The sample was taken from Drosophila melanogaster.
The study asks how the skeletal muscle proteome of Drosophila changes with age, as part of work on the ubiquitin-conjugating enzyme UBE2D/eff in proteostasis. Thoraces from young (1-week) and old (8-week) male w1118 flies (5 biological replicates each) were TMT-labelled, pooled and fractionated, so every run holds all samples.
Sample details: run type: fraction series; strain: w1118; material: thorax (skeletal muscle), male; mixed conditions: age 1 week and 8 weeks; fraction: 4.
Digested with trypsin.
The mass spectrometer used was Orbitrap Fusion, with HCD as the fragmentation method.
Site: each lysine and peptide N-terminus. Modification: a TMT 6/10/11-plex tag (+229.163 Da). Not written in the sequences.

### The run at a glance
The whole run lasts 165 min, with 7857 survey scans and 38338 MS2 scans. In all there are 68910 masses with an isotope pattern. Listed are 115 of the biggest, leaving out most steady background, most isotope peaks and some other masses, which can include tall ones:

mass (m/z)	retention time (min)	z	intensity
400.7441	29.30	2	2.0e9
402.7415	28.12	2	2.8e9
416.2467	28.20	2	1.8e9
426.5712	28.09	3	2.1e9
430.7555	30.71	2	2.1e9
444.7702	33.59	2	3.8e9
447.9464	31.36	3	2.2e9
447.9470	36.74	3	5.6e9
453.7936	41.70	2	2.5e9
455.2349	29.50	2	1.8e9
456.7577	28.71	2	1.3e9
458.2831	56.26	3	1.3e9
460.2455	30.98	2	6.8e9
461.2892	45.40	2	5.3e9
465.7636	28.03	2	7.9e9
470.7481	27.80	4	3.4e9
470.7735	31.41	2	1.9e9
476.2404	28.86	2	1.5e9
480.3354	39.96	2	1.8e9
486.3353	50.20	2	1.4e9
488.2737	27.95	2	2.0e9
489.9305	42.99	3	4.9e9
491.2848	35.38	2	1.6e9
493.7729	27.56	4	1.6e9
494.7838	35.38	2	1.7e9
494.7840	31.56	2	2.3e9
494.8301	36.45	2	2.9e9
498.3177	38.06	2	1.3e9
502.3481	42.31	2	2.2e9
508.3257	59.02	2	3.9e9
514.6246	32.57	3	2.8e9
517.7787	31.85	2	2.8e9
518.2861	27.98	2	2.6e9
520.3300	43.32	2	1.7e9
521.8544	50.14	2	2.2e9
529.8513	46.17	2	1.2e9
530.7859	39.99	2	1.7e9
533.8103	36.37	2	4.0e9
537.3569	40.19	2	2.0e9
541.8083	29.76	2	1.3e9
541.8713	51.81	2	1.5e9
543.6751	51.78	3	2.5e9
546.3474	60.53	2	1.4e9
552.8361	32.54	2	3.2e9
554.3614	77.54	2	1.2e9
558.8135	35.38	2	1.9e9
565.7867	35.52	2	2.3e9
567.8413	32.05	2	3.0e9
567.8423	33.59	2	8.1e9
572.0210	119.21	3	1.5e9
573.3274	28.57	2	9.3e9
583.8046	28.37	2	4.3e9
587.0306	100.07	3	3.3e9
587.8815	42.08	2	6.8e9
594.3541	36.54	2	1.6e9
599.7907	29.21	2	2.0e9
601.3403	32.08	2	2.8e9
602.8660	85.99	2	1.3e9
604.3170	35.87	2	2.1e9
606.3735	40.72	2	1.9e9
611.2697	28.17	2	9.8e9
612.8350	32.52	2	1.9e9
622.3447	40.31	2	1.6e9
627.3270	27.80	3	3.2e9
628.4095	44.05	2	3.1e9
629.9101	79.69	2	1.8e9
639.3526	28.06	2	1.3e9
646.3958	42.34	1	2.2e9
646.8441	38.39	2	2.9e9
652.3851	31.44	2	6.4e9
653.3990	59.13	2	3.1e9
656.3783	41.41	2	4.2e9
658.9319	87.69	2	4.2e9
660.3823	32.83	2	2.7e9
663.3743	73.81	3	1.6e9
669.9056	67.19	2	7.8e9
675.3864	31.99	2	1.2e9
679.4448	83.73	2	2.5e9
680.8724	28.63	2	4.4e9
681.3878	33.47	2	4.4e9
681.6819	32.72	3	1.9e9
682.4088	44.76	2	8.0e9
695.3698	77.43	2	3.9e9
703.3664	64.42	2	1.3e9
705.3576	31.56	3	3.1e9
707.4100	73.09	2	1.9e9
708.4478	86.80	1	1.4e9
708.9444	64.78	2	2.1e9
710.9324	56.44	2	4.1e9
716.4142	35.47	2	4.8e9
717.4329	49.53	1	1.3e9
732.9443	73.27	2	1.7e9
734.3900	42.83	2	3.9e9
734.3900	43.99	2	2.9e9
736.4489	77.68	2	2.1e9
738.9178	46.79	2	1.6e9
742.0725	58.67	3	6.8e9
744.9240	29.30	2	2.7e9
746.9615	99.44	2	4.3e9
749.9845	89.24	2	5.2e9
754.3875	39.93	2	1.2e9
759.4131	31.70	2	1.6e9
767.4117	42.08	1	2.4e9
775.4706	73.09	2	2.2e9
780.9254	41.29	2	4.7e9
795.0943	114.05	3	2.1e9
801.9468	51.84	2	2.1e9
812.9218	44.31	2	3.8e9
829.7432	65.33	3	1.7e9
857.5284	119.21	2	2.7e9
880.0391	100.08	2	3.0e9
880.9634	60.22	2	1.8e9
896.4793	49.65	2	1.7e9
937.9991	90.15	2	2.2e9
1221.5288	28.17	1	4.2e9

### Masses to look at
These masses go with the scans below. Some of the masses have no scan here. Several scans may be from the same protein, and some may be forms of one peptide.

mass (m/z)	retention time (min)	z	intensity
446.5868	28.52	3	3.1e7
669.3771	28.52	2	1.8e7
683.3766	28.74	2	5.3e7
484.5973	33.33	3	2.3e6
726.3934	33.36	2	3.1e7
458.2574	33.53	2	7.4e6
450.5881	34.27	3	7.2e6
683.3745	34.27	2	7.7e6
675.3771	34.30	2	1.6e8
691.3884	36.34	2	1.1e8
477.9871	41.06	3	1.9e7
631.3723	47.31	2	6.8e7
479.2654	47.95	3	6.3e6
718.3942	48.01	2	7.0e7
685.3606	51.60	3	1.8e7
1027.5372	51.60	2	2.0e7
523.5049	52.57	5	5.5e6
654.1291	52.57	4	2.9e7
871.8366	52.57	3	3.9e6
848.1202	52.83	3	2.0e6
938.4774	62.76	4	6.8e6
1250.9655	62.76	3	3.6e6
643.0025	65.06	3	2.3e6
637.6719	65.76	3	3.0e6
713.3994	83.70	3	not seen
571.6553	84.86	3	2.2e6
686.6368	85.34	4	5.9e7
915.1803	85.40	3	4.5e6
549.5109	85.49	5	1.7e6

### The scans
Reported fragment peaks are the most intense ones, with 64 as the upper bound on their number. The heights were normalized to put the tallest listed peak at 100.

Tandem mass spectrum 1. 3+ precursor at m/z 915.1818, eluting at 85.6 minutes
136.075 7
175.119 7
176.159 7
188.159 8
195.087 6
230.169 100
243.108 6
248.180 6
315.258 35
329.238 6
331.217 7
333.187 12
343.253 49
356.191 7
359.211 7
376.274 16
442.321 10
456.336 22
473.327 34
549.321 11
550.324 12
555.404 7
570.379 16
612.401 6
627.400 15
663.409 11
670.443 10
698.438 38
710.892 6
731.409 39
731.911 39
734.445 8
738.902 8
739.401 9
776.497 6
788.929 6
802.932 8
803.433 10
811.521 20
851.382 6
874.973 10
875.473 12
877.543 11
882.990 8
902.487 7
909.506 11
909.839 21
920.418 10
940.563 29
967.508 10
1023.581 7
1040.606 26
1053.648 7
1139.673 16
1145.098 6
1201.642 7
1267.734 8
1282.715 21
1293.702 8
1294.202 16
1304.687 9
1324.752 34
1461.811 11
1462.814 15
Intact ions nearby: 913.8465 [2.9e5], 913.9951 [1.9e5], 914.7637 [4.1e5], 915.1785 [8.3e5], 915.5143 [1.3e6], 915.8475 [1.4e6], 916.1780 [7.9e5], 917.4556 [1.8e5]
Candidate: IINGAIELNDHGQVYTFRPK
Match probability: 0.99
Fragment ions: 136.08 immonium Y, 195.09 internal HG, 230.17 whole tag, 243.11 internal NGA, 315.26 a1+, 343.25 b1+, 356.19 internal INGA, 376.27 y1+, 456.34 b2+, 473.33 y2+, 570.38 b3+, 612.40 y3-NH3+, 627.40 b4+, 670.44 a5+, 698.44 b5+, 731.41 y10++, 731.91 y10++ M+1, 738.90 b12++, 739.40 b12++ M+1, 776.50 y4+, 788.93 y11++, 802.93 b13++, 803.43 b13++ M+1, 811.52 b6+, 877.54 y5+, 902.49 y13++, 909.51 parent-NH3+++, 909.84 parent-NH3+++ M+1, 940.56 b7+, 1023.58 y6-NH3+, 1040.61 y6+, 1053.65 b8+, 1139.67 y7+, 1267.73 y8+, 1282.72 b10+, 1324.75 y9+, 1461.81 y10+, 1462.81 y10+ M+1

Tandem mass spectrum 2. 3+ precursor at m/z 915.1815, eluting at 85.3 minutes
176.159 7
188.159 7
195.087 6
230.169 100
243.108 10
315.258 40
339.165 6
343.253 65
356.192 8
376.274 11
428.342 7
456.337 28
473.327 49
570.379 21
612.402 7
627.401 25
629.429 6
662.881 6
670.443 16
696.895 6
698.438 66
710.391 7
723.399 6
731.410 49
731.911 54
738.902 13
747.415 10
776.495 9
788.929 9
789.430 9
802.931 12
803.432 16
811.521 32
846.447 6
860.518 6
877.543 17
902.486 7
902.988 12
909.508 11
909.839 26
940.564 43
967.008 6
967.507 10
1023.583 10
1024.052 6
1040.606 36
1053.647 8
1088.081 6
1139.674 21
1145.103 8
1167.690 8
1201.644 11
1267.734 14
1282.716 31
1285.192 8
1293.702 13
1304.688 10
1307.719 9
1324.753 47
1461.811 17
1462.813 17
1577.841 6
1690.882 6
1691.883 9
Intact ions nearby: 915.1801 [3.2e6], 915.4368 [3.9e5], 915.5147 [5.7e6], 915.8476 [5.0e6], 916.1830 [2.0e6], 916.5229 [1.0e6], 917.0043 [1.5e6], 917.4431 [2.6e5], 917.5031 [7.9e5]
Same precursor as scan 1 and at about the same time. Shared peaks include that scan's y6+, y7+, y8+, y9+, y10+, y10++, y11++ and y13++.
Candidate: IINGAIELNDHGQVYTFRPK
Match probability: 0.99
Fragment ions: 195.09 internal HG, 230.17 whole tag, 243.11 internal NGA, 315.26 a1+, 343.25 b1+, 356.19 internal INGA, 376.27 y1+, 428.34 a2+, 456.34 b2+, 473.33 y2+, 570.38 b3+, 612.40 y3-NH3+, 627.40 b4+, 629.43 y3+, 662.88 y9++, 670.44 a5+, 698.44 b5+, 710.39 b11++, 731.41 y10++, 731.91 y10++ M+1, 738.90 b12++, 776.50 y4+, 788.93 y11++, 789.43 y11++ M+1, 802.93 b13++, 803.43 b13++ M+1, 811.52 b6+, 860.52 y5-NH3+, 877.54 y5+, 902.49 y13++, 902.99 y13++ M+1, 909.51 parent-NH3+++, 909.84 parent-NH3+++ M+1, 940.56 b7+, 967.01 y14++, 967.51 y14++ M+1, 1023.58 y6-NH3+, 1040.61 y6+, 1053.65 b8+, 1139.67 y7+, 1167.69 b9+, 1267.73 y8+, 1282.72 b10+, 1307.72 y9-NH3+, 1324.75 y9+, 1461.81 y10+, 1462.81 y10+ M+1, 1690.88 y12+, 1691.88 y12+ M+1

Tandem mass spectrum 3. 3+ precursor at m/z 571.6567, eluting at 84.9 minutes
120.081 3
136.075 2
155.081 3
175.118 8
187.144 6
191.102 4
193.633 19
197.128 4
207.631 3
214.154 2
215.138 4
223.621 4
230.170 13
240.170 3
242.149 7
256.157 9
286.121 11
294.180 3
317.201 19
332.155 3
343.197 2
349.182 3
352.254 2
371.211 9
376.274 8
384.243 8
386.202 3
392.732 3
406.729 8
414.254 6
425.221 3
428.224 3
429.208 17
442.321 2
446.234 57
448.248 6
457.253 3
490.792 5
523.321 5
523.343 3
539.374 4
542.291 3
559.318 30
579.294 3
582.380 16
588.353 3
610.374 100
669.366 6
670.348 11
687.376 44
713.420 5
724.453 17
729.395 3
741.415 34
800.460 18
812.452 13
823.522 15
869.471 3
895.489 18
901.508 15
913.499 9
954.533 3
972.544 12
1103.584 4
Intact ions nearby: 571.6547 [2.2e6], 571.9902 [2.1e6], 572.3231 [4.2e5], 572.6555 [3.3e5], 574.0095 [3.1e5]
Candidate: SPPVMATLQLPSSR
Match probability: 0.99
Fragment ions: 175.12 y1+, 187.14 internal TL-CO, 197.13 internal PV, 214.15 internal LQ-CO, 215.14 internal TL, 223.62 y4++, 230.17 whole tag, 242.15 internal LQ, 294.18 internal PPV, 317.20 b1+, 332.16 y3-NH3+, 343.20 internal TLQ, 349.18 y3+, 414.25 b2+, 425.22 internal PPVM, 428.22 y4-H2O+, 429.21 y4-NH3+, 446.23 y4+, 542.29 y5-NH3+, 559.32 y5+, 582.38 a4+, 610.37 b4+, 669.37 y6-H2O+, 670.35 y6-NH3+, 687.38 y6+, 713.42 a5+, 741.42 b5+, 800.46 y7+, 812.45 b6+, 895.49 b7-H2O+, 901.51 y8+, 913.50 b7+, 954.53 y9-H2O+, 972.54 y9+, 1103.58 y10+

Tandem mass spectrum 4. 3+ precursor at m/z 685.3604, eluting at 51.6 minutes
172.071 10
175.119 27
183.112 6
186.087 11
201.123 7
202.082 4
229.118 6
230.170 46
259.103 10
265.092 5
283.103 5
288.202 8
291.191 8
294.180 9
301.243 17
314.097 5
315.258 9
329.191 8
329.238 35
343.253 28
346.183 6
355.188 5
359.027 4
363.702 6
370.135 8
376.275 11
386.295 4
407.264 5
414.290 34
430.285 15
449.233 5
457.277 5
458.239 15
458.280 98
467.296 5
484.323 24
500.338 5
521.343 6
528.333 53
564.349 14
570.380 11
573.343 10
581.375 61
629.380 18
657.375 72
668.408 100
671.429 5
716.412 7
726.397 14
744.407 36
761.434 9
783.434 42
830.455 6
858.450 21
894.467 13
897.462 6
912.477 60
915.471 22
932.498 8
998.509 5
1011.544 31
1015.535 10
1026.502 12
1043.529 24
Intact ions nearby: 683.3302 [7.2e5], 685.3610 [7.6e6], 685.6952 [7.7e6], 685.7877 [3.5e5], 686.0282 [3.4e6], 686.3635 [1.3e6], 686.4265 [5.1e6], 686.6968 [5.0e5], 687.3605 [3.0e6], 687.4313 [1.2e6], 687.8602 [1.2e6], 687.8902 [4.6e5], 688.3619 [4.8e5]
Candidate: LANESNGQVEDSPPVIR
Match probability: 0.99
Fragment ions: 172.07 internal NG, 175.12 y1+, 186.09 internal AN, 201.12 internal VE-CO, 202.08 internal SN, 229.12 internal VE, 230.17 whole tag, 259.10 internal SNG, 288.20 y2+, 291.19 y5++, 294.18 internal PPV, 315.26 a1+, 343.25 b1+, 386.30 a2+, 407.26 internal PPVI, 414.29 b2+, 467.30 y4-NH3+, 484.32 y4+, 500.34 a3+, 528.33 b3+, 564.35 y5-NH3+, 581.38 y5+, 629.38 a4+, 657.38 b4+, 668.41 y6+, 716.41 a5+, 726.40 b5-H2O+, 744.41 b5+, 783.43 y7+, 830.46 a6+, 858.45 b6+, 894.47 y8-H2O+, 897.46 b7-H2O+, 912.48 y8+, 915.47 b7+, 1011.54 y9+, 1015.54 a8+, 1026.50 b8-NH3+, 1043.53 b8+

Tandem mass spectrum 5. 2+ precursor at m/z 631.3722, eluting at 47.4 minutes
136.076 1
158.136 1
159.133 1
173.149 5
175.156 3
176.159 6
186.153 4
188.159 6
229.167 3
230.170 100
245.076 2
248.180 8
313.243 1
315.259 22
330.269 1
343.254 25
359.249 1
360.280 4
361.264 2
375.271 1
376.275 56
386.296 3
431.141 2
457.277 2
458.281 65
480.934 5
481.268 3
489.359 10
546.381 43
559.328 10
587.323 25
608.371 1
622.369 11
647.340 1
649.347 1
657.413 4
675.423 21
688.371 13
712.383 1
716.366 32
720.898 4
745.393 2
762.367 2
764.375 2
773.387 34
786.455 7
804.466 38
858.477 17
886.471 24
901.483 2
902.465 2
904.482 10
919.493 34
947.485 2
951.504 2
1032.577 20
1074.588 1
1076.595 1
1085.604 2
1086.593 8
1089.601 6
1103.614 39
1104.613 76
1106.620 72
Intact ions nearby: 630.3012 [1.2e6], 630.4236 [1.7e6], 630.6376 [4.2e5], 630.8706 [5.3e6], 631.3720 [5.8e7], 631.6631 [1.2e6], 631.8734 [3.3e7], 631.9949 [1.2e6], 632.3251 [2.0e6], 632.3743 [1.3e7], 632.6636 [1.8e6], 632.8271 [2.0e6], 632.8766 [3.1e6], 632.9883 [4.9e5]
Candidate: LDEEGIK
Match probability: 0.99
Fragment ions: 230.17 whole tag, 245.08 internal DE, 315.26 a1+, 343.25 b1+, 359.25 y1-NH3+, 376.28 y1+, 431.14 internal DEEG, 458.28 b2+, 489.36 y2+, 546.38 y3+, 559.33 a3+, 587.32 b3+, 622.37 parent-H2O++, 657.41 y4-H2O+, 675.42 y4+, 688.37 a4+, 716.37 b4+, 745.39 a5+, 773.39 b5+, 786.46 y5-H2O+, 804.47 y5+, 858.48 a6+, 886.47 b6+, 901.48 y6-H2O+, 902.47 y6-NH3+, 919.49 y6+

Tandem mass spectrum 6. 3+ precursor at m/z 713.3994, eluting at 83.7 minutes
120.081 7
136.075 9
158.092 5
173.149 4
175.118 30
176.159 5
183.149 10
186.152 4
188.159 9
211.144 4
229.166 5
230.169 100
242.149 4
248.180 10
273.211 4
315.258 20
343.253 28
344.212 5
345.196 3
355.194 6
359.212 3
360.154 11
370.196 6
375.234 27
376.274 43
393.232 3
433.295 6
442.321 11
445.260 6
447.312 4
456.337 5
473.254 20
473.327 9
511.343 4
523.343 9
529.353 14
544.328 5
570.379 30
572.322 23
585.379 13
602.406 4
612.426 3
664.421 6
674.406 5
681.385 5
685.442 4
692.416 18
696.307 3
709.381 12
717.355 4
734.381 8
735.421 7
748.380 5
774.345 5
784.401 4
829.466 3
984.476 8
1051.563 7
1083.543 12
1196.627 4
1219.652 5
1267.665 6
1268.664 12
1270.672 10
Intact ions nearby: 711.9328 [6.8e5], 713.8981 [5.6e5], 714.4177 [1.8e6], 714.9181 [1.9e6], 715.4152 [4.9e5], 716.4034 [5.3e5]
Candidate: NEVHPIYNLQYLLHR
Match probability: 0.65
Also possible: something else (prob. 0.35)
Fragment ions: 136.08 immonium Y, 158.09 y1-NH3+, 175.12 y1+, 230.17 whole tag, 344.21 b1+, 355.19 b4++, 445.26 a2+, 473.25 b2+, 544.33 a3+, 572.32 b3+, 681.39 a4+, 709.38 b4+, 829.47 y6+, 1196.63 b8+, 1219.65 y9+

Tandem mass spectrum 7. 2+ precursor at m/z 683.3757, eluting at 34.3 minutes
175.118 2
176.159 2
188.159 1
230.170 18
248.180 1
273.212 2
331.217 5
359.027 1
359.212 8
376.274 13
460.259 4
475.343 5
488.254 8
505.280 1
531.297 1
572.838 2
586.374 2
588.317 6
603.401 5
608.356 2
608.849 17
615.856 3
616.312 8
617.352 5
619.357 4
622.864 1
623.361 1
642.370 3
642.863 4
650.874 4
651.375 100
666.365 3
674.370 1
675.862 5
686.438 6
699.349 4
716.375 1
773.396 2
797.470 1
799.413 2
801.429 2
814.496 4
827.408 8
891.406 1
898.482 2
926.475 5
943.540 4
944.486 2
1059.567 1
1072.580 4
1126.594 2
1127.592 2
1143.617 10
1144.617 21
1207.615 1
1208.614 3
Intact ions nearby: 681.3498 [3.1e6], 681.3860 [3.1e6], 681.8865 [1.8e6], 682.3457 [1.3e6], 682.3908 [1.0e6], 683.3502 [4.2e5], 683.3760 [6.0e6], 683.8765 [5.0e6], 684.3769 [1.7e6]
Candidate: EEQM[Oxidation]QVK
Match probability: 0.99
Fragment ions: 230.17 whole tag, 331.22 a1+, 359.21 b1+, 376.27 y1+, 460.26 a2+, 475.34 y2+, 488.25 b2+, 586.37 y3-NH3+, 588.32 a3+, 603.40 y3+, 616.31 b3+, 651.38 parent-CH4SO++, 674.37 parent-H2O++, 686.44 y4-CH4SO+, 699.35 b4-CH4SO+, 814.50 y5-CH4SO+, 827.41 b5-CH4SO+, 891.41 b5+, 926.48 b6-CH4SO+, 943.54 y6-CH4SO+

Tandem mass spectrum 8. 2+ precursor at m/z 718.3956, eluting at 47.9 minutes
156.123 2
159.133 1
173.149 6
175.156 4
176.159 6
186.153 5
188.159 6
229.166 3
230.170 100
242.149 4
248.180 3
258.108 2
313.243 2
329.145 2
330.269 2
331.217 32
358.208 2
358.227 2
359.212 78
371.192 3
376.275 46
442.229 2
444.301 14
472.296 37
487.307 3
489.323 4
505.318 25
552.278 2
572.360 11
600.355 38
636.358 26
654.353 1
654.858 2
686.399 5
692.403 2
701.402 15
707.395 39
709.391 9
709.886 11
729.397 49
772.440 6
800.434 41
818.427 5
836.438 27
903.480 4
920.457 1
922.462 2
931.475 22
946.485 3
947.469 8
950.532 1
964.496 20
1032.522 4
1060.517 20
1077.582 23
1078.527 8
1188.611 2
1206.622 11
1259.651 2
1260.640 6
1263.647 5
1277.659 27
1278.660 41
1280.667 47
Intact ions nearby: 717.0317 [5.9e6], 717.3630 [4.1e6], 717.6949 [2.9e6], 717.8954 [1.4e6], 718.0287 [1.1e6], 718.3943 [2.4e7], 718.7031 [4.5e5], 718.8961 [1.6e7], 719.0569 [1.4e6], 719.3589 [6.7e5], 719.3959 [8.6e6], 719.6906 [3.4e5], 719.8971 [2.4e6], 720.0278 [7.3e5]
Candidate: ELQEAMEK
Match probability: 0.99
Fragment ions: 230.17 whole tag, 242.15 internal LQ, 258.11 internal QE, 329.15 internal QEA, 331.22 a1+, 359.21 b1+, 371.19 internal LQE, 376.28 y1+, 442.23 internal LQEA, 444.30 a2+, 472.30 b2+, 487.31 y2-H2O+, 505.32 y2+, 572.36 a3+, 600.36 b3+, 636.36 y3+, 701.40 a4+, 707.40 y4+, 709.39 parent-H2O++, 709.89 parent-NH3++, 729.40 b4+, 772.44 a5+, 800.43 b5+, 818.43 y5-H2O+, 836.44 y5+, 903.48 a6+, 931.48 b6+, 946.49 y6-H2O+, 947.47 y6-NH3+, 964.50 y6+, 1032.52 a7+, 1060.52 b7+, 1077.58 y7+

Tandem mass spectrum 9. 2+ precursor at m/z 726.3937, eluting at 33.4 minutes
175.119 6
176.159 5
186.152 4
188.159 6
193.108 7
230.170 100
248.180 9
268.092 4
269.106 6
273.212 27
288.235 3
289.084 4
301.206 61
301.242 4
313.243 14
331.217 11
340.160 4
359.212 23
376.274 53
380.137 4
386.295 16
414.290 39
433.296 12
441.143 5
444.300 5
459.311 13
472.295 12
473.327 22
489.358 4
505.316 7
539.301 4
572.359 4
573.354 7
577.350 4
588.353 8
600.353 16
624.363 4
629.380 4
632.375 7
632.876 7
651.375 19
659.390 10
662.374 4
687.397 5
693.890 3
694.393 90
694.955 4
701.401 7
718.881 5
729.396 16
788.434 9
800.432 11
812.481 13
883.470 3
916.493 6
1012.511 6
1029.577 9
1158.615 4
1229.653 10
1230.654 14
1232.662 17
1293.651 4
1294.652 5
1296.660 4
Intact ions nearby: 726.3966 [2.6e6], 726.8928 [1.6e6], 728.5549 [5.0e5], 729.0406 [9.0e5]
Against scan 8, the neutral mass is about 16.00 Da heavier. The peaks in common include scan 8's b1+, b2+, b3+, b4+, b5+, y1+ and y2+.
Candidate: ELQEAM[Oxidation]EK
Match probability: 0.99
Fragment ions: 230.17 whole tag, 331.22 a1+, 359.21 b1+, 376.27 y1+, 444.30 a2+, 472.30 b2+, 505.32 y2+, 572.36 a3+, 588.35 y3-CH4SO+, 600.35 b3+, 659.39 y4-CH4SO+, 694.39 parent-CH4SO++, 701.40 a4+, 729.40 b4+, 788.43 y5-CH4SO+, 800.43 b5+, 883.47 b6-CH4SO+, 916.49 y6-CH4SO+, 1012.51 b7-CH4SO+, 1029.58 y7-CH4SO+

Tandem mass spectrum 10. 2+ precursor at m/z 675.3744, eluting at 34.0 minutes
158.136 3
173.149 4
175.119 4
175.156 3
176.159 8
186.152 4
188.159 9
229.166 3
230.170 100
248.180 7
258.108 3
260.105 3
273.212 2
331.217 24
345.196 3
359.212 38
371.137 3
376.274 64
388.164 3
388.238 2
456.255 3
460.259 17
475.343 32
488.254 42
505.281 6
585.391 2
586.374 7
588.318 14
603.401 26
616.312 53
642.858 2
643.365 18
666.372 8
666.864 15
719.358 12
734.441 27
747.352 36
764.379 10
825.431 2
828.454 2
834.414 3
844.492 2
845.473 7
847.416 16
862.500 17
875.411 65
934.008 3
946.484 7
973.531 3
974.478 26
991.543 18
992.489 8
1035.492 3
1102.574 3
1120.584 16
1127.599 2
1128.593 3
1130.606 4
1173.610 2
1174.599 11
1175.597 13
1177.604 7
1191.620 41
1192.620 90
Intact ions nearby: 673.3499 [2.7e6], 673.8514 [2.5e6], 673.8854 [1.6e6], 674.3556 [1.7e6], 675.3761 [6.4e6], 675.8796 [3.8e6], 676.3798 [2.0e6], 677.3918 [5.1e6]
Compared with scan 7, the neutral mass is about 16.00 Da lighter. Shared peaks include scan 7's b1+, b2+, b3+, y1+, y2+ and y3+. Moved by the same mass: scan 7's b5+ to 875.41.
Candidate: EEQMQVK
Match probability: 0.99
Fragment ions: 230.17 whole tag, 258.11 internal EQ, 260.11 internal QM, 331.22 a1+, 359.21 b1+, 376.27 y1+, 388.16 internal QMQ, 460.26 a2+, 475.34 y2+, 488.25 b2+, 585.39 y3-H2O+, 586.37 y3-NH3+, 588.32 a3+, 603.40 y3+, 616.31 b3+, 666.37 parent-H2O++, 666.86 parent-NH3++, 719.36 a4+, 734.44 y4+, 747.35 b4+, 845.47 y5-NH3+, 847.42 a5+, 862.50 y5+, 875.41 b5+, 946.48 a6+, 973.53 y6-H2O+, 974.48 b6+, 991.54 y6+

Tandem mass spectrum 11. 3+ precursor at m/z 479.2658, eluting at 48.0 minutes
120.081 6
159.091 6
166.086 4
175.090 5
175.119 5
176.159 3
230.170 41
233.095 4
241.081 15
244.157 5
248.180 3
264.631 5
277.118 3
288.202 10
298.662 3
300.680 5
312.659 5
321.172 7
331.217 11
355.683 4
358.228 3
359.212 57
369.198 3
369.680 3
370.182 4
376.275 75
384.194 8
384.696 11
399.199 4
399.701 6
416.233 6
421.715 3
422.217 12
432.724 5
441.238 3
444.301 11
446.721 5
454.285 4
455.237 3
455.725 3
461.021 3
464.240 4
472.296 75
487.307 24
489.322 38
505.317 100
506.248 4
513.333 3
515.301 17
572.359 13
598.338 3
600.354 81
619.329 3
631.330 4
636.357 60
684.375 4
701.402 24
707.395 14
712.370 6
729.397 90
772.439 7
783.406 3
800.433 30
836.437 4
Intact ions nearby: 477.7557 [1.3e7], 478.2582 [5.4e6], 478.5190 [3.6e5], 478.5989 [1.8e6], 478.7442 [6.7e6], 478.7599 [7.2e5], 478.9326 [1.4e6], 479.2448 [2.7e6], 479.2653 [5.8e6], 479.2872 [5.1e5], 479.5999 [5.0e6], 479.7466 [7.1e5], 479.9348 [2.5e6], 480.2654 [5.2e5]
Same neutral mass as scan 8, at another charge and at about the same time. Shared peaks include scan 8's b3+, b4+, b5+, y1+, y2+, y3+, y4+ and y5+.
Candidate: ELQEAMEK
Match probability: 0.99
Fragment ions: 230.17 whole tag, 244.16 y2-H2O++, 331.22 a1+, 359.21 b1+, 376.28 y1+, 444.30 a2+, 454.29 b2-H2O+, 472.30 b2+, 487.31 y2-H2O+, 505.32 y2+, 572.36 a3+, 600.35 b3+, 619.33 y3-NH3+, 636.36 y3+, 701.40 a4+, 707.40 y4+, 712.37 b4-NH3+, 729.40 b4+, 772.44 a5+, 783.41 b5-NH3+, 800.43 b5+, 836.44 y5+

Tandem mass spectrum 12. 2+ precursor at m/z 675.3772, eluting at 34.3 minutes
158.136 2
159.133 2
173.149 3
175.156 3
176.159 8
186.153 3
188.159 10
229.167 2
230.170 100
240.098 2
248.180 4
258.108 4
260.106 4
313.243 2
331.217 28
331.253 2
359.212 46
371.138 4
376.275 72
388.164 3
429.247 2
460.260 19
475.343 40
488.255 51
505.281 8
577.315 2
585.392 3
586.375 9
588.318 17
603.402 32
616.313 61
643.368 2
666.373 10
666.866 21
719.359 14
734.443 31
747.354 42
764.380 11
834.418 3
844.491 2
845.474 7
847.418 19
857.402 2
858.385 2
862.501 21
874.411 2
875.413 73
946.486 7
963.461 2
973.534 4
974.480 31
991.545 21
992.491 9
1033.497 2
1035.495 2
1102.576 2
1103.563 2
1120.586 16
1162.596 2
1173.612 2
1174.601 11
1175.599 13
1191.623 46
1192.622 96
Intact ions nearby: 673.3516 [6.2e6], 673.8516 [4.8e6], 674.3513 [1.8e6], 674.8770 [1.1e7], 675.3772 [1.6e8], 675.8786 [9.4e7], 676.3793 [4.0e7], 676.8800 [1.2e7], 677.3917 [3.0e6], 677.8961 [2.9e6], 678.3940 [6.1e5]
The same precursor as scan 10 and at about the same time. Shared peaks include that scan's b5+, b6+, y1+, y2+, y3+, y4+, y5+ and y6+.
Candidate: EEQMQVK
Match probability: 0.99
Fragment ions: 230.17 whole tag, 240.10 internal EQ-H2O, 258.11 internal EQ, 260.11 internal QM, 331.22 a1+, 359.21 b1+, 376.28 y1+, 388.16 internal QMQ, 460.26 a2+, 475.34 y2+, 488.26 b2+, 585.39 y3-H2O+, 586.38 y3-NH3+, 588.32 a3+, 603.40 y3+, 616.31 b3+, 666.37 parent-H2O++, 666.87 parent-NH3++, 719.36 a4+, 734.44 y4+, 747.35 b4+, 845.47 y5-NH3+, 847.42 a5+, 857.40 b5-H2O+, 858.39 b5-NH3+, 862.50 y5+, 875.41 b5+, 946.49 a6+, 973.53 y6-H2O+, 974.48 b6+, 991.55 y6+

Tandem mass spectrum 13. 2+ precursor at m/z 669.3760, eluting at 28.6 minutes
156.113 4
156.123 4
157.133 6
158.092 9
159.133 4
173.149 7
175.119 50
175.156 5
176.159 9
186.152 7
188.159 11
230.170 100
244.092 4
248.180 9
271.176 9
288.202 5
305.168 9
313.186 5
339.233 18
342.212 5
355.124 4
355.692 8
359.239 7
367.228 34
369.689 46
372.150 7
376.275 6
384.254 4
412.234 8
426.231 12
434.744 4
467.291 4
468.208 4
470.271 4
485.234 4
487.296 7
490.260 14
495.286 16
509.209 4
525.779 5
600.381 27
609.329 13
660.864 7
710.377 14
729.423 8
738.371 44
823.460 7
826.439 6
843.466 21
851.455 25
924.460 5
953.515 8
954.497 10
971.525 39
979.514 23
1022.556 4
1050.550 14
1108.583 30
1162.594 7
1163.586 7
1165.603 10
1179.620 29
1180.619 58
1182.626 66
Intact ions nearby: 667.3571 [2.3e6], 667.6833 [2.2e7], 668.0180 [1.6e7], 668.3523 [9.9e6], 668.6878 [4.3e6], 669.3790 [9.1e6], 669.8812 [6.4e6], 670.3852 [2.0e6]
Candidate: HQNEIQAIR
Match probability: 0.99
Fragment ions: 158.09 y1-NH3+, 175.12 y1+, 230.17 whole tag, 244.09 internal NE, 271.18 y2-NH3+, 288.20 y2+, 313.19 internal IQA, 339.23 a1+, 342.21 y3-NH3+, 359.24 y3+, 367.23 b1+, 369.69 b4++, 372.15 internal QNE, 426.23 b5++, 467.29 a2+, 470.27 y4-NH3+, 485.23 internal QNEI, 487.30 y4+, 490.26 b6++, 495.29 b2+, 525.78 b7++, 600.38 y5+, 609.33 b3+, 660.86 parent-NH3++, 710.38 a4+, 729.42 y6+, 738.37 b4+, 823.46 a5+, 826.44 y7-NH3+, 843.47 y7+, 851.46 b5+, 953.52 y8-H2O+, 954.50 y8-NH3+, 971.53 y8+, 979.51 b6+, 1022.56 a7+, 1050.55 b7+

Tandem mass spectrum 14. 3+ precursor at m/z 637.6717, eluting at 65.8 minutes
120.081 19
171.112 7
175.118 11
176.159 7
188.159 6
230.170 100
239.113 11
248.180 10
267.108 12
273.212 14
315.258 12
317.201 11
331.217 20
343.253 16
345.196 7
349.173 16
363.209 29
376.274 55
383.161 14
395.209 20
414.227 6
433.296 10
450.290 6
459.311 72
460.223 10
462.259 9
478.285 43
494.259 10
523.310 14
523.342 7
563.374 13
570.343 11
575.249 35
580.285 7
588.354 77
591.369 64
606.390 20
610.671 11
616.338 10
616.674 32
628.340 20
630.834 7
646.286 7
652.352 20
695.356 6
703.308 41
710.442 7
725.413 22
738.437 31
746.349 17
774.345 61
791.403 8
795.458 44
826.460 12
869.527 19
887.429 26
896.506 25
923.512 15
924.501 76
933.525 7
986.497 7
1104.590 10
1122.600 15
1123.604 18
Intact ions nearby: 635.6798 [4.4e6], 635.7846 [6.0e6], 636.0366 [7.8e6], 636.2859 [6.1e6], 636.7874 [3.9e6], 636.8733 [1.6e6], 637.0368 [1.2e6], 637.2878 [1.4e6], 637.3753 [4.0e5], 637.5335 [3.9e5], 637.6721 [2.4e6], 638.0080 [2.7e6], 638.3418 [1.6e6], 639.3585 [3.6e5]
Candidate: TFIFGEPTHEM[Oxidation]K
Match probability: 0.99
Fragment ions: 120.08 immonium F, 230.17 whole tag, 331.22 b1+, 363.21 y4-CH4SO++, 376.27 y1+, 395.21 y4++, 450.29 a2+, 459.31 y2-CH4SO+, 462.26 y6-CH4SO++, 478.29 b2+, 494.26 y6++, 523.31 y2+, 563.37 a3+, 588.35 y3-CH4SO+, 591.37 b3+, 616.34 parent-CH4SO+++, 652.35 y3+, 710.44 a4+, 725.41 y4-CH4SO+, 738.44 b4+, 795.46 b5+, 826.46 y5-CH4SO+, 896.51 a6+, 923.51 y6-CH4SO+, 924.50 b6+, 1104.59 b8-H2O+, 1122.60 b8+, 1123.60 b8+ M+1

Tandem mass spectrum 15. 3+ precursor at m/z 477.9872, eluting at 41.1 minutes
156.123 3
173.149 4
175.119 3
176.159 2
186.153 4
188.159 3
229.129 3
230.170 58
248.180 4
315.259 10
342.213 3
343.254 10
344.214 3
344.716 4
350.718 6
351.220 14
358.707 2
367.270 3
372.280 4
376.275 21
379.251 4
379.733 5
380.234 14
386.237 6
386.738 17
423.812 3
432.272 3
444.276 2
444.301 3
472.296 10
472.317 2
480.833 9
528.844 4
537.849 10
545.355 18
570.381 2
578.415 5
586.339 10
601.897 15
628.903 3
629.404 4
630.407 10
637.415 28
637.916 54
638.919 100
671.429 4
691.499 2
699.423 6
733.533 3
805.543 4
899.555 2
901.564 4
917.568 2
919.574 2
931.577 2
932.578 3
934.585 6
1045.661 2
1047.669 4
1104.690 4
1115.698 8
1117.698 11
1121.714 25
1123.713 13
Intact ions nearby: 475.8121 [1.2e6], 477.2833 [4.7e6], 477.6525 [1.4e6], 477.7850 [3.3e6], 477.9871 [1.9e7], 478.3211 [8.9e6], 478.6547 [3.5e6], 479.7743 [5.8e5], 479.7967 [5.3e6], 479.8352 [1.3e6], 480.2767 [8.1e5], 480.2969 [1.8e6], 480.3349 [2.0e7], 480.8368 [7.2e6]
Candidate: LGEGIKK
Match probability: 0.30
Also possible: something else (prob. 0.70)
Fragment ions: 230.17 whole tag, 315.26 a1+, 343.25 b1+, 367.27 y2++, 372.28 a2+, 376.28 y1+, 423.81 y3++, 528.84 b6++, 545.36 y6++, 586.34 b4+, 671.43 a5+, 699.42 b5+, 733.53 y2+

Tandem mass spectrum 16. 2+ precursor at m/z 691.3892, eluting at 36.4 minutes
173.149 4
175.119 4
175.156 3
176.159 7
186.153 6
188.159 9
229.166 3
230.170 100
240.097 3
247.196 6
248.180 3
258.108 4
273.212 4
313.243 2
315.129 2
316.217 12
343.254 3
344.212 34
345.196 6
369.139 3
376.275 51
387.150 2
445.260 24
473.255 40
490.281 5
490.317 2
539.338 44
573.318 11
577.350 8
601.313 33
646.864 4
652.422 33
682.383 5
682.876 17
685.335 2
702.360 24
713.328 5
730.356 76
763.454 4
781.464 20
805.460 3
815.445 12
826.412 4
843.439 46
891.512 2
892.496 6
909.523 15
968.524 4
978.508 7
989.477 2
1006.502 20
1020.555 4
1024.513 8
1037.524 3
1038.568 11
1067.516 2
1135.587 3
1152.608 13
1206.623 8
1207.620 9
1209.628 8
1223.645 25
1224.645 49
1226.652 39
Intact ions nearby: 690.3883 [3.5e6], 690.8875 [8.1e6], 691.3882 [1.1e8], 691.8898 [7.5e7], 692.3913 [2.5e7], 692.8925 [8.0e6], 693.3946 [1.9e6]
Candidate: NEQELYK
Match probability: 0.99
Fragment ions: 230.17 whole tag, 240.10 internal EQ-H2O, 258.11 internal EQ, 316.22 a1+, 344.21 b1+, 369.14 internal EQE-H2O, 376.28 y1+, 387.15 internal EQE, 445.26 a2+, 473.26 b2+, 539.34 y2+, 573.32 a3+, 601.31 b3+, 652.42 y3+, 682.38 parent-H2O++, 682.88 parent-NH3++, 702.36 a4+, 713.33 b4-NH3+, 730.36 b4+, 763.45 y4-H2O+, 781.46 y4+, 815.45 a5+, 826.41 b5-NH3+, 843.44 b5+, 891.51 y5-H2O+, 892.50 y5-NH3+, 909.52 y5+, 978.51 a6+, 989.48 b6-NH3+, 1006.50 b6+, 1020.56 y6-H2O+, 1038.57 y6+

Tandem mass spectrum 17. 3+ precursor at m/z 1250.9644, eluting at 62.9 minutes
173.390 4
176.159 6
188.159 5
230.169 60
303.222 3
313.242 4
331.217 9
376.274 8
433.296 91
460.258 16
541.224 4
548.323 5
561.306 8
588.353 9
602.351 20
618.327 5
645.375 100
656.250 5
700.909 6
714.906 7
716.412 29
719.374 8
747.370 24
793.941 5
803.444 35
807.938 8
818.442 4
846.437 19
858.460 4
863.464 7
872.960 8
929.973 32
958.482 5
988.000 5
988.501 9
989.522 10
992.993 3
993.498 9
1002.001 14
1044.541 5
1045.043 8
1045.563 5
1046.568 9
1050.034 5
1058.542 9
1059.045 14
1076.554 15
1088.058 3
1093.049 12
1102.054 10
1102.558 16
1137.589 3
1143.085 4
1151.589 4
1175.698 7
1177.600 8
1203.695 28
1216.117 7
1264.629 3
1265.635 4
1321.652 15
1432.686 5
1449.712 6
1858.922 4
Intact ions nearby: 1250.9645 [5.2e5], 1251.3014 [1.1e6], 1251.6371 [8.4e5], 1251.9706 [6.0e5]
Candidate: TETGEVKPGAGEEDGSLSVQGSTSWSAPDGK
Match probability: 0.99
Fragment ions: 230.17 whole tag, 303.22 a1+, 331.22 b1+, 376.27 y1+, 433.30 y2+, 460.26 b2+, 541.22 internal PGAGEE, 548.32 y3+, 561.31 b3+, 602.35 b7++, 618.33 b4+, 645.38 y4+, 714.91 b10++, 716.41 y5+, 719.37 a5+, 747.37 b5+, 803.44 y6+, 807.94 b12++, 818.44 a6+, 846.44 b6+, 929.97 b14++, 958.48 b15++, 989.52 y7+, 992.99 b16-H2O++, 1002.00 b16++, 1050.03 b17-NH3++, 1058.54 b17++, 1059.05 b17++ M+1, 1076.55 y8+, 1093.05 b18-H2O++, 1102.05 b18++, 1102.56 b18++ M+1, 1143.09 b19-NH3++, 1151.59 b19++, 1175.70 a7+, 1177.60 y9+, 1203.70 b7+, 1264.63 y10+, 1265.64 y10+ M+1, 1321.65 y11+, 1432.69 y12-NH3+, 1449.71 y12+, 1858.92 b14+

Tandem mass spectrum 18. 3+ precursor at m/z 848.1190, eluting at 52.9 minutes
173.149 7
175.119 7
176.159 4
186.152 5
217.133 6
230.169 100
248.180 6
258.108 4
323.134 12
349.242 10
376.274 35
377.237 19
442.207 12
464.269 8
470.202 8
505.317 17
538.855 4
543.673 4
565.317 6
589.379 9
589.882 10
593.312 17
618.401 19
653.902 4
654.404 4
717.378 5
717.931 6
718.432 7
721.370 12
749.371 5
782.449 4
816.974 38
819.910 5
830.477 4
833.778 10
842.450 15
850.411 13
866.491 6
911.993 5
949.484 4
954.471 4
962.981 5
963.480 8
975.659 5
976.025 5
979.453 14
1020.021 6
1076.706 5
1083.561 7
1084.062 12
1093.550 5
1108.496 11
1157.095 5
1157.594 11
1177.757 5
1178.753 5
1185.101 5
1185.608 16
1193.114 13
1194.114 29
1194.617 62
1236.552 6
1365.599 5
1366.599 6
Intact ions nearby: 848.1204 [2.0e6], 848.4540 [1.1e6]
Candidate: FSEQEEEQETTKLEK
Match probability: 0.99
Fragment ions: 230.17 whole tag, 349.24 a1+, 376.27 y1+, 377.24 b1+, 464.27 b2+, 505.32 y2+, 538.86 y5++, 565.32 a3+, 589.38 y6++, 589.88 y6++ M+1, 593.31 b3+, 618.40 y3+, 653.90 y7++, 654.40 y7++ M+1, 717.93 y8++, 718.43 y8++ M+1, 721.37 b4+, 782.45 y9++, 842.45 parent-NH3+++, 850.41 b5+, 954.47 b12-NH3++, 962.98 b12++, 963.48 b12++ M+1, 975.66 y4+, 979.45 b6+, 1076.71 y5+, 1083.56 y14++, 1084.06 y14++ M+1, 1108.50 b7+, 1177.76 y6+, 1178.75 y6+ M+1, 1236.55 b8+, 1365.60 b9+, 1366.60 b9+ M+1

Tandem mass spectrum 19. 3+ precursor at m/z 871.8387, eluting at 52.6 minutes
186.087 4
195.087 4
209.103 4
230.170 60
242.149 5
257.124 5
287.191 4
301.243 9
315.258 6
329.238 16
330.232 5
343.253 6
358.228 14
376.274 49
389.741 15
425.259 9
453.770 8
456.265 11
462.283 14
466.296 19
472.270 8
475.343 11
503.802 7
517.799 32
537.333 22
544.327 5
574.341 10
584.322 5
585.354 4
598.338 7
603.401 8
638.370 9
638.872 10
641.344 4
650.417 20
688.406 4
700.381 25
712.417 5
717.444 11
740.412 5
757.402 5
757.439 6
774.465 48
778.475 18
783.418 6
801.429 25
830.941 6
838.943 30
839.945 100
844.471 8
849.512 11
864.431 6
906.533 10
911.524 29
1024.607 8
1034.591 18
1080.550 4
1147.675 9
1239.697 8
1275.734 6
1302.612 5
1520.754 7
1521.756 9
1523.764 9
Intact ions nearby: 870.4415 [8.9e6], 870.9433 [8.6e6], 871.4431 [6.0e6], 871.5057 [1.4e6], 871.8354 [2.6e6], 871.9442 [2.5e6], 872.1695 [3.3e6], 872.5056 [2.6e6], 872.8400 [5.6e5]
Candidate: VHALQAGQIQVSQLHGNQVK
Match probability: 0.99
Fragment ions: 186.09 internal GQ, 195.09 internal HG, 209.10 internal HA, 230.17 whole tag, 242.15 internal LQ, 257.12 internal QAG, 301.24 a1+, 329.24 b1+, 376.27 y1+, 389.74 b5++, 425.26 b6++, 453.77 b7++, 456.27 y6++, 466.30 b2+, 475.34 y2+, 517.80 b8++, 537.33 b3+, 574.34 b9++, 603.40 y3+, 638.37 b10++, 638.87 b10++ M+1, 650.42 b4+, 717.44 y4+, 757.44 y5-NH3+, 774.47 y5+, 778.48 b5+, 849.51 b6+, 906.53 b7+, 911.52 y6+, 1024.61 y7+, 1034.59 b8+, 1147.68 b9+, 1239.70 y9+, 1275.73 b10+

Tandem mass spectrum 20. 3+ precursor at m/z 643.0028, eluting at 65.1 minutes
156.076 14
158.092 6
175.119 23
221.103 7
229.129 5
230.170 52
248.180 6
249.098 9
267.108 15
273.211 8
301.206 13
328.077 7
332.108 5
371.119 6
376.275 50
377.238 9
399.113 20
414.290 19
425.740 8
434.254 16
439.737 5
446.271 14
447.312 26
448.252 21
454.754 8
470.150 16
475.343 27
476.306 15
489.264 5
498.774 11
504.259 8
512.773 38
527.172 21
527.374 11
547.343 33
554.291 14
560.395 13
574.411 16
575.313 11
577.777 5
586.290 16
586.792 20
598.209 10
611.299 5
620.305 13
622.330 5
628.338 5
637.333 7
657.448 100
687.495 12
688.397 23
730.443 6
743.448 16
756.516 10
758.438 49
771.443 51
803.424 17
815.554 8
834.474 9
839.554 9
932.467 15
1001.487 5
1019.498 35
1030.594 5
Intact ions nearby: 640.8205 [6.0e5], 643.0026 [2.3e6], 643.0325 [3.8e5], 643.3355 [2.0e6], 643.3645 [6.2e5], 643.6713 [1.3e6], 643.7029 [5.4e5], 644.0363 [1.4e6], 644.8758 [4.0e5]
Candidate: ALLDEHSEDIESLAR
Match probability: 0.99
Fragment ions: 158.09 y1-NH3+, 175.12 y1+, 229.13 y2-NH3+, 230.17 whole tag, 273.21 a1+, 301.21 b1+, 332.11 internal SED, 414.29 b2+, 446.27 y4+, 454.75 b6++, 489.26 b7-H2O++, 527.37 b3+, 575.31 y5+, 611.30 b9-H2O++, 620.31 b9++, 637.33 parent-NH3+++, 688.40 y6+, 743.45 a5+, 771.44 b5+, 803.42 y7+, 932.47 y8+, 1001.49 y9-H2O+, 1019.50 y9+
Likely co-fragmented peptide: FVAPNHEM[Oxidation]VPLAK (3+), giving 376.28 y1+, 447.31 y2+, 476.31 b2+, 547.34 b3+, 560.40 y3+, 657.45 y4+, 756.52 y5+, 758.44 b5+

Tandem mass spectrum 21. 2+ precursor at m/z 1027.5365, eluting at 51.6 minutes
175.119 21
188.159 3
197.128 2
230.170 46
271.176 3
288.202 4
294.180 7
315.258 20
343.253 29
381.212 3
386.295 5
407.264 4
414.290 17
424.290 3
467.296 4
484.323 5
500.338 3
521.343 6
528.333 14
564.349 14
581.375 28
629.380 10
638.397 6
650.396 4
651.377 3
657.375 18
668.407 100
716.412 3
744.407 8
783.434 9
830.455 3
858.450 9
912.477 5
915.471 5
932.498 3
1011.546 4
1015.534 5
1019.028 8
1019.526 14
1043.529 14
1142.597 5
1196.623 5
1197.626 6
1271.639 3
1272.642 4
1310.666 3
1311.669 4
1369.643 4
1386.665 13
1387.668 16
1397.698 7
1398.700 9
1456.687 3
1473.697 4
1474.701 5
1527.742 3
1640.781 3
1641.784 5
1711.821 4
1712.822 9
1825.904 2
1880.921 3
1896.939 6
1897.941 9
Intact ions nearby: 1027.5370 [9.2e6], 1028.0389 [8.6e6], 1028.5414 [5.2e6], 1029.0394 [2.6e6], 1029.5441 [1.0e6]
The same neutral mass as scan 4, in a different charge state and at about the same time. Shared peaks include that scan's y1+, y2+, y4+, y5+, y6+, y7+, y8+ and y9+.
Candidate: LANESNGQVEDSPPVIR
Match probability: 0.99
Fragment ions: 175.12 y1+, 197.13 internal PV, 230.17 whole tag, 271.18 y2-NH3+, 288.20 y2+, 294.18 internal PPV, 315.26 a1+, 343.25 b1+, 381.21 internal SPPV, 386.30 a2+, 407.26 internal PPVI, 414.29 b2+, 467.30 y4-NH3+, 484.32 y4+, 500.34 a3+, 528.33 b3+, 564.35 y5-NH3+, 581.38 y5+, 629.38 a4+, 650.40 y6-H2O+, 651.38 y6-NH3+, 657.38 b4+, 668.41 y6+, 716.41 a5+, 744.41 b5+, 783.43 y7+, 830.46 a6+, 858.45 b6+, 912.48 y8+, 915.47 b7+, 1011.55 y9+, 1015.53 a8+, 1019.03 parent-NH3++, 1019.53 parent-NH3++ M+1, 1043.53 b8+, 1142.60 b9+, 1196.62 y11+, 1197.63 y11+ M+1, 1271.64 b10+, 1272.64 b10+ M+1, 1310.67 y12+, 1311.67 y12+ M+1, 1369.64 b11-NH3+, 1386.67 b11+, 1387.67 b11+ M+1, 1397.70 y13+, 1398.70 y13+ M+1, 1473.70 b12+, 1474.70 b12+ M+1, 1640.78 y15+, 1641.78 y15+ M+1, 1711.82 y16+

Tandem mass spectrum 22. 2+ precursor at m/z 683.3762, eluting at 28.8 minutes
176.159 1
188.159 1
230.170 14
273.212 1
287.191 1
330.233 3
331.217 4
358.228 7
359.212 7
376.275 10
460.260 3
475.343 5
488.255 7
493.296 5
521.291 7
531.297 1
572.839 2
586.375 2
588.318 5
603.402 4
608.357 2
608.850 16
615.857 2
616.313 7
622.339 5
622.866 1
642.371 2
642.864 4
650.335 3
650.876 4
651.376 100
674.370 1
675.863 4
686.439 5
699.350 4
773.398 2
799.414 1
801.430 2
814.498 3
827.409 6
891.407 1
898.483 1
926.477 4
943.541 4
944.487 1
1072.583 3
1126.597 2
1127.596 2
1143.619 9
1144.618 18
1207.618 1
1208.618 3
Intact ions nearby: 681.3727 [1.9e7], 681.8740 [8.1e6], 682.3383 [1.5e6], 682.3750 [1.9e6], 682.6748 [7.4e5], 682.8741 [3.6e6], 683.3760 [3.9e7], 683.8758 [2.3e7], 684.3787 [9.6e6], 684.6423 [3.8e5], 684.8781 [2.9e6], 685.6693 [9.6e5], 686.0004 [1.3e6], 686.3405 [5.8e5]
Same precursor as scan 7, but 5 min earlier. Recurring here: scan 7's b1+, b2+, b3+, b5+, y1+, y2+ and y3+.
Candidate: EEQM[Oxidation]QVK
Match probability: 0.99
Fragment ions: 230.17 whole tag, 331.22 a1+, 359.21 b1+, 376.28 y1+, 460.26 a2+, 475.34 y2+, 488.26 b2+, 586.38 y3-NH3+, 588.32 a3+, 603.40 y3+, 616.31 b3+, 651.38 parent-CH4SO++, 674.37 parent-H2O++, 686.44 y4-CH4SO+, 699.35 b4-CH4SO+, 814.50 y5-CH4SO+, 827.41 b5-CH4SO+, 891.41 b5+, 926.48 b6-CH4SO+, 943.54 y6-CH4SO+

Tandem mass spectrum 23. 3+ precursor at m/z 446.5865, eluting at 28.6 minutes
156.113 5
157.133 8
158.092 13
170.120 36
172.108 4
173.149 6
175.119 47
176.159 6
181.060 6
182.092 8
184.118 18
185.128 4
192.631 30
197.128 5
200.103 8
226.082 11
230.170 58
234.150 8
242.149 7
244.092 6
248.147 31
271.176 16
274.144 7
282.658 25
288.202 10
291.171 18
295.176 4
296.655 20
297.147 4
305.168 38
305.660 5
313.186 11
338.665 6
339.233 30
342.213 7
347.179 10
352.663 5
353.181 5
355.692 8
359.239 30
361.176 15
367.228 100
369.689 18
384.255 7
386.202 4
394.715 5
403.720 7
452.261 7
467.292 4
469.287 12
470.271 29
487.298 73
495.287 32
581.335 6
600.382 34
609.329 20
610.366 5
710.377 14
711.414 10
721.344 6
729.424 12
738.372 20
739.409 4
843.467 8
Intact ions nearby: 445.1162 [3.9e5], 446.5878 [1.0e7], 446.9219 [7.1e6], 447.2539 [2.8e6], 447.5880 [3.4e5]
The same neutral mass as scan 13, at another charge and at about the same time. Shared peaks include that scan's b4++, y1+, y2+, y3+, y4+, y5+, y6+ and y7+.
Candidate: HQNEIQAIR
Match probability: 0.99
Fragment ions: 157.13 internal AI-CO, 158.09 y1-NH3+, 172.11 internal QA-CO, 175.12 y1+, 184.12 b1++, 185.13 internal AI, 200.10 internal QA, 226.08 internal NE-H2O, 230.17 whole tag, 242.15 internal IQ, 244.09 internal NE, 248.15 b2++, 271.18 y2-NH3+, 288.20 y2+, 296.66 b3-NH3++, 305.17 b3++, 313.19 internal IQA, 339.23 a1+, 342.21 y3-NH3+, 359.24 y3+, 361.18 b4-NH3++, 367.23 b1+, 369.69 b4++, 467.29 a2+, 469.29 y4-H2O+, 470.27 y4-NH3+, 487.30 y4+, 495.29 b2+, 581.34 a3+, 600.38 y5+, 609.33 b3+, 710.38 a4+, 711.41 y6-H2O+, 721.34 b4-NH3+, 729.42 y6+, 738.37 b4+, 843.47 y7+

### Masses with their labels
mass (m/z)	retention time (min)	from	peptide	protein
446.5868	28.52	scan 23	HQNEIQAIR	eIF3a
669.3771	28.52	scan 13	HQNEIQAIR	eIF3a
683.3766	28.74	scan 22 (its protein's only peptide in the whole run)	EEQM[Oxidation]QVK	Flo1 (rests on one peptide)
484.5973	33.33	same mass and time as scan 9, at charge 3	ELQEAM[Oxidation]EK	Uncharacterized protein, isoform G (M9NE59)
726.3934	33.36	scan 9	ELQEAM[Oxidation]EK	Uncharacterized protein, isoform G (M9NE59)
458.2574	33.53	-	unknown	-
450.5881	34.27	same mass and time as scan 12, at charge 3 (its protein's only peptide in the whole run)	EEQMQVK	Flo1 (rests on one peptide)
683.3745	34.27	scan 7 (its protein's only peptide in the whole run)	EEQM[Oxidation]QVK	Flo1 (rests on one peptide)
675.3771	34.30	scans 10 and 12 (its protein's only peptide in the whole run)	EEQMQVK	Flo1 (rests on one peptide)
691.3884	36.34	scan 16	NEQELYK	jar
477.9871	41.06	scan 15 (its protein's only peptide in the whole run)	LGEGIKK (only a guess)	Dhc98D, if the peptide is right (rests on one peptide)
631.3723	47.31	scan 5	LDEEGIK	eIF3a
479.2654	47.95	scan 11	ELQEAMEK	Uncharacterized protein, isoform G (M9NE59)
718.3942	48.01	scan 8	ELQEAMEK	Uncharacterized protein, isoform G (M9NE59)
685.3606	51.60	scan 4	LANESNGQVEDSPPVIR	jar
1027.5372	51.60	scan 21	LANESNGQVEDSPPVIR	jar
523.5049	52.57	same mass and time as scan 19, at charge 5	VHALQAGQIQVSQLHGNQVK	Uncharacterized protein, isoform G (M9NE59)
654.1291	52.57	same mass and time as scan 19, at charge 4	VHALQAGQIQVSQLHGNQVK	Uncharacterized protein, isoform G (M9NE59)
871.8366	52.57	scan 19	VHALQAGQIQVSQLHGNQVK	Uncharacterized protein, isoform G (M9NE59)
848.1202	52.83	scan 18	FSEQEEEQETTKLEK	Uncharacterized protein, isoform G (M9NE59)
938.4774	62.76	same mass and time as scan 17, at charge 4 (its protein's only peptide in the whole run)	TETGEVKPGAGEEDGSLSVQGSTSWSAPDGK	Cpr65Au (rests on one peptide)
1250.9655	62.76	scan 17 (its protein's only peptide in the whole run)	TETGEVKPGAGEEDGSLSVQGSTSWSAPDGK	Cpr65Au (rests on one peptide)
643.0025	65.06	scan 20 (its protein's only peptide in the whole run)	ALLDEHSEDIESLAR	DAAM (rests on one peptide)
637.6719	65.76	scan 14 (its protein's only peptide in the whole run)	TFIFGEPTHEM[Oxidation]K	RE14195p (Q9VG44) (rests on one peptide)
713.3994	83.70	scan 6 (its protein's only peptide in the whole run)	NEVHPIYNLQYLLHR (uncertain)	RE14563p (Q6GKZ8), if the peptide is right (rests on one peptide)
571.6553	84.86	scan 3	SPPVMATLQLPSSR	Uncharacterized protein, isoform G (M9NE59)
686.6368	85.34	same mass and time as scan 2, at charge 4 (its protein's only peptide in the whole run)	IINGAIELNDHGQVYTFRPK	Bbd (rests on one peptide)
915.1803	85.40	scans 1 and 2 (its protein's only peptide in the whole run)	IINGAIELNDHGQVYTFRPK	Bbd (rests on one peptide)
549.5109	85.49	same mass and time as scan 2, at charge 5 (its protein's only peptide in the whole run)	IINGAIELNDHGQVYTFRPK	Bbd (rests on one peptide)

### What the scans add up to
- Scans 3, 8, 9, 11, 18 and 19: 4 peptides of Uncharacterized protein, isoform G (CG6239, M9NE59). These scans cover residues 426-439, 1941-1955, 1969-1976 and 2160-2179 of its 2455 residues.
- Scans 4, 16 and 21: 2 peptides of Myosin heavy chain 95F (jar, Q01989). These scans cover residues 491-497 and 1015-1031 of its 1253 residues.
- Scans 5, 13 and 23: 2 peptides of Eukaryotic translation initiation factor 3 subunit A (eIF3a, Q9VN25). These scans cover residues 627-635 and 659-665 of its 1140 residues.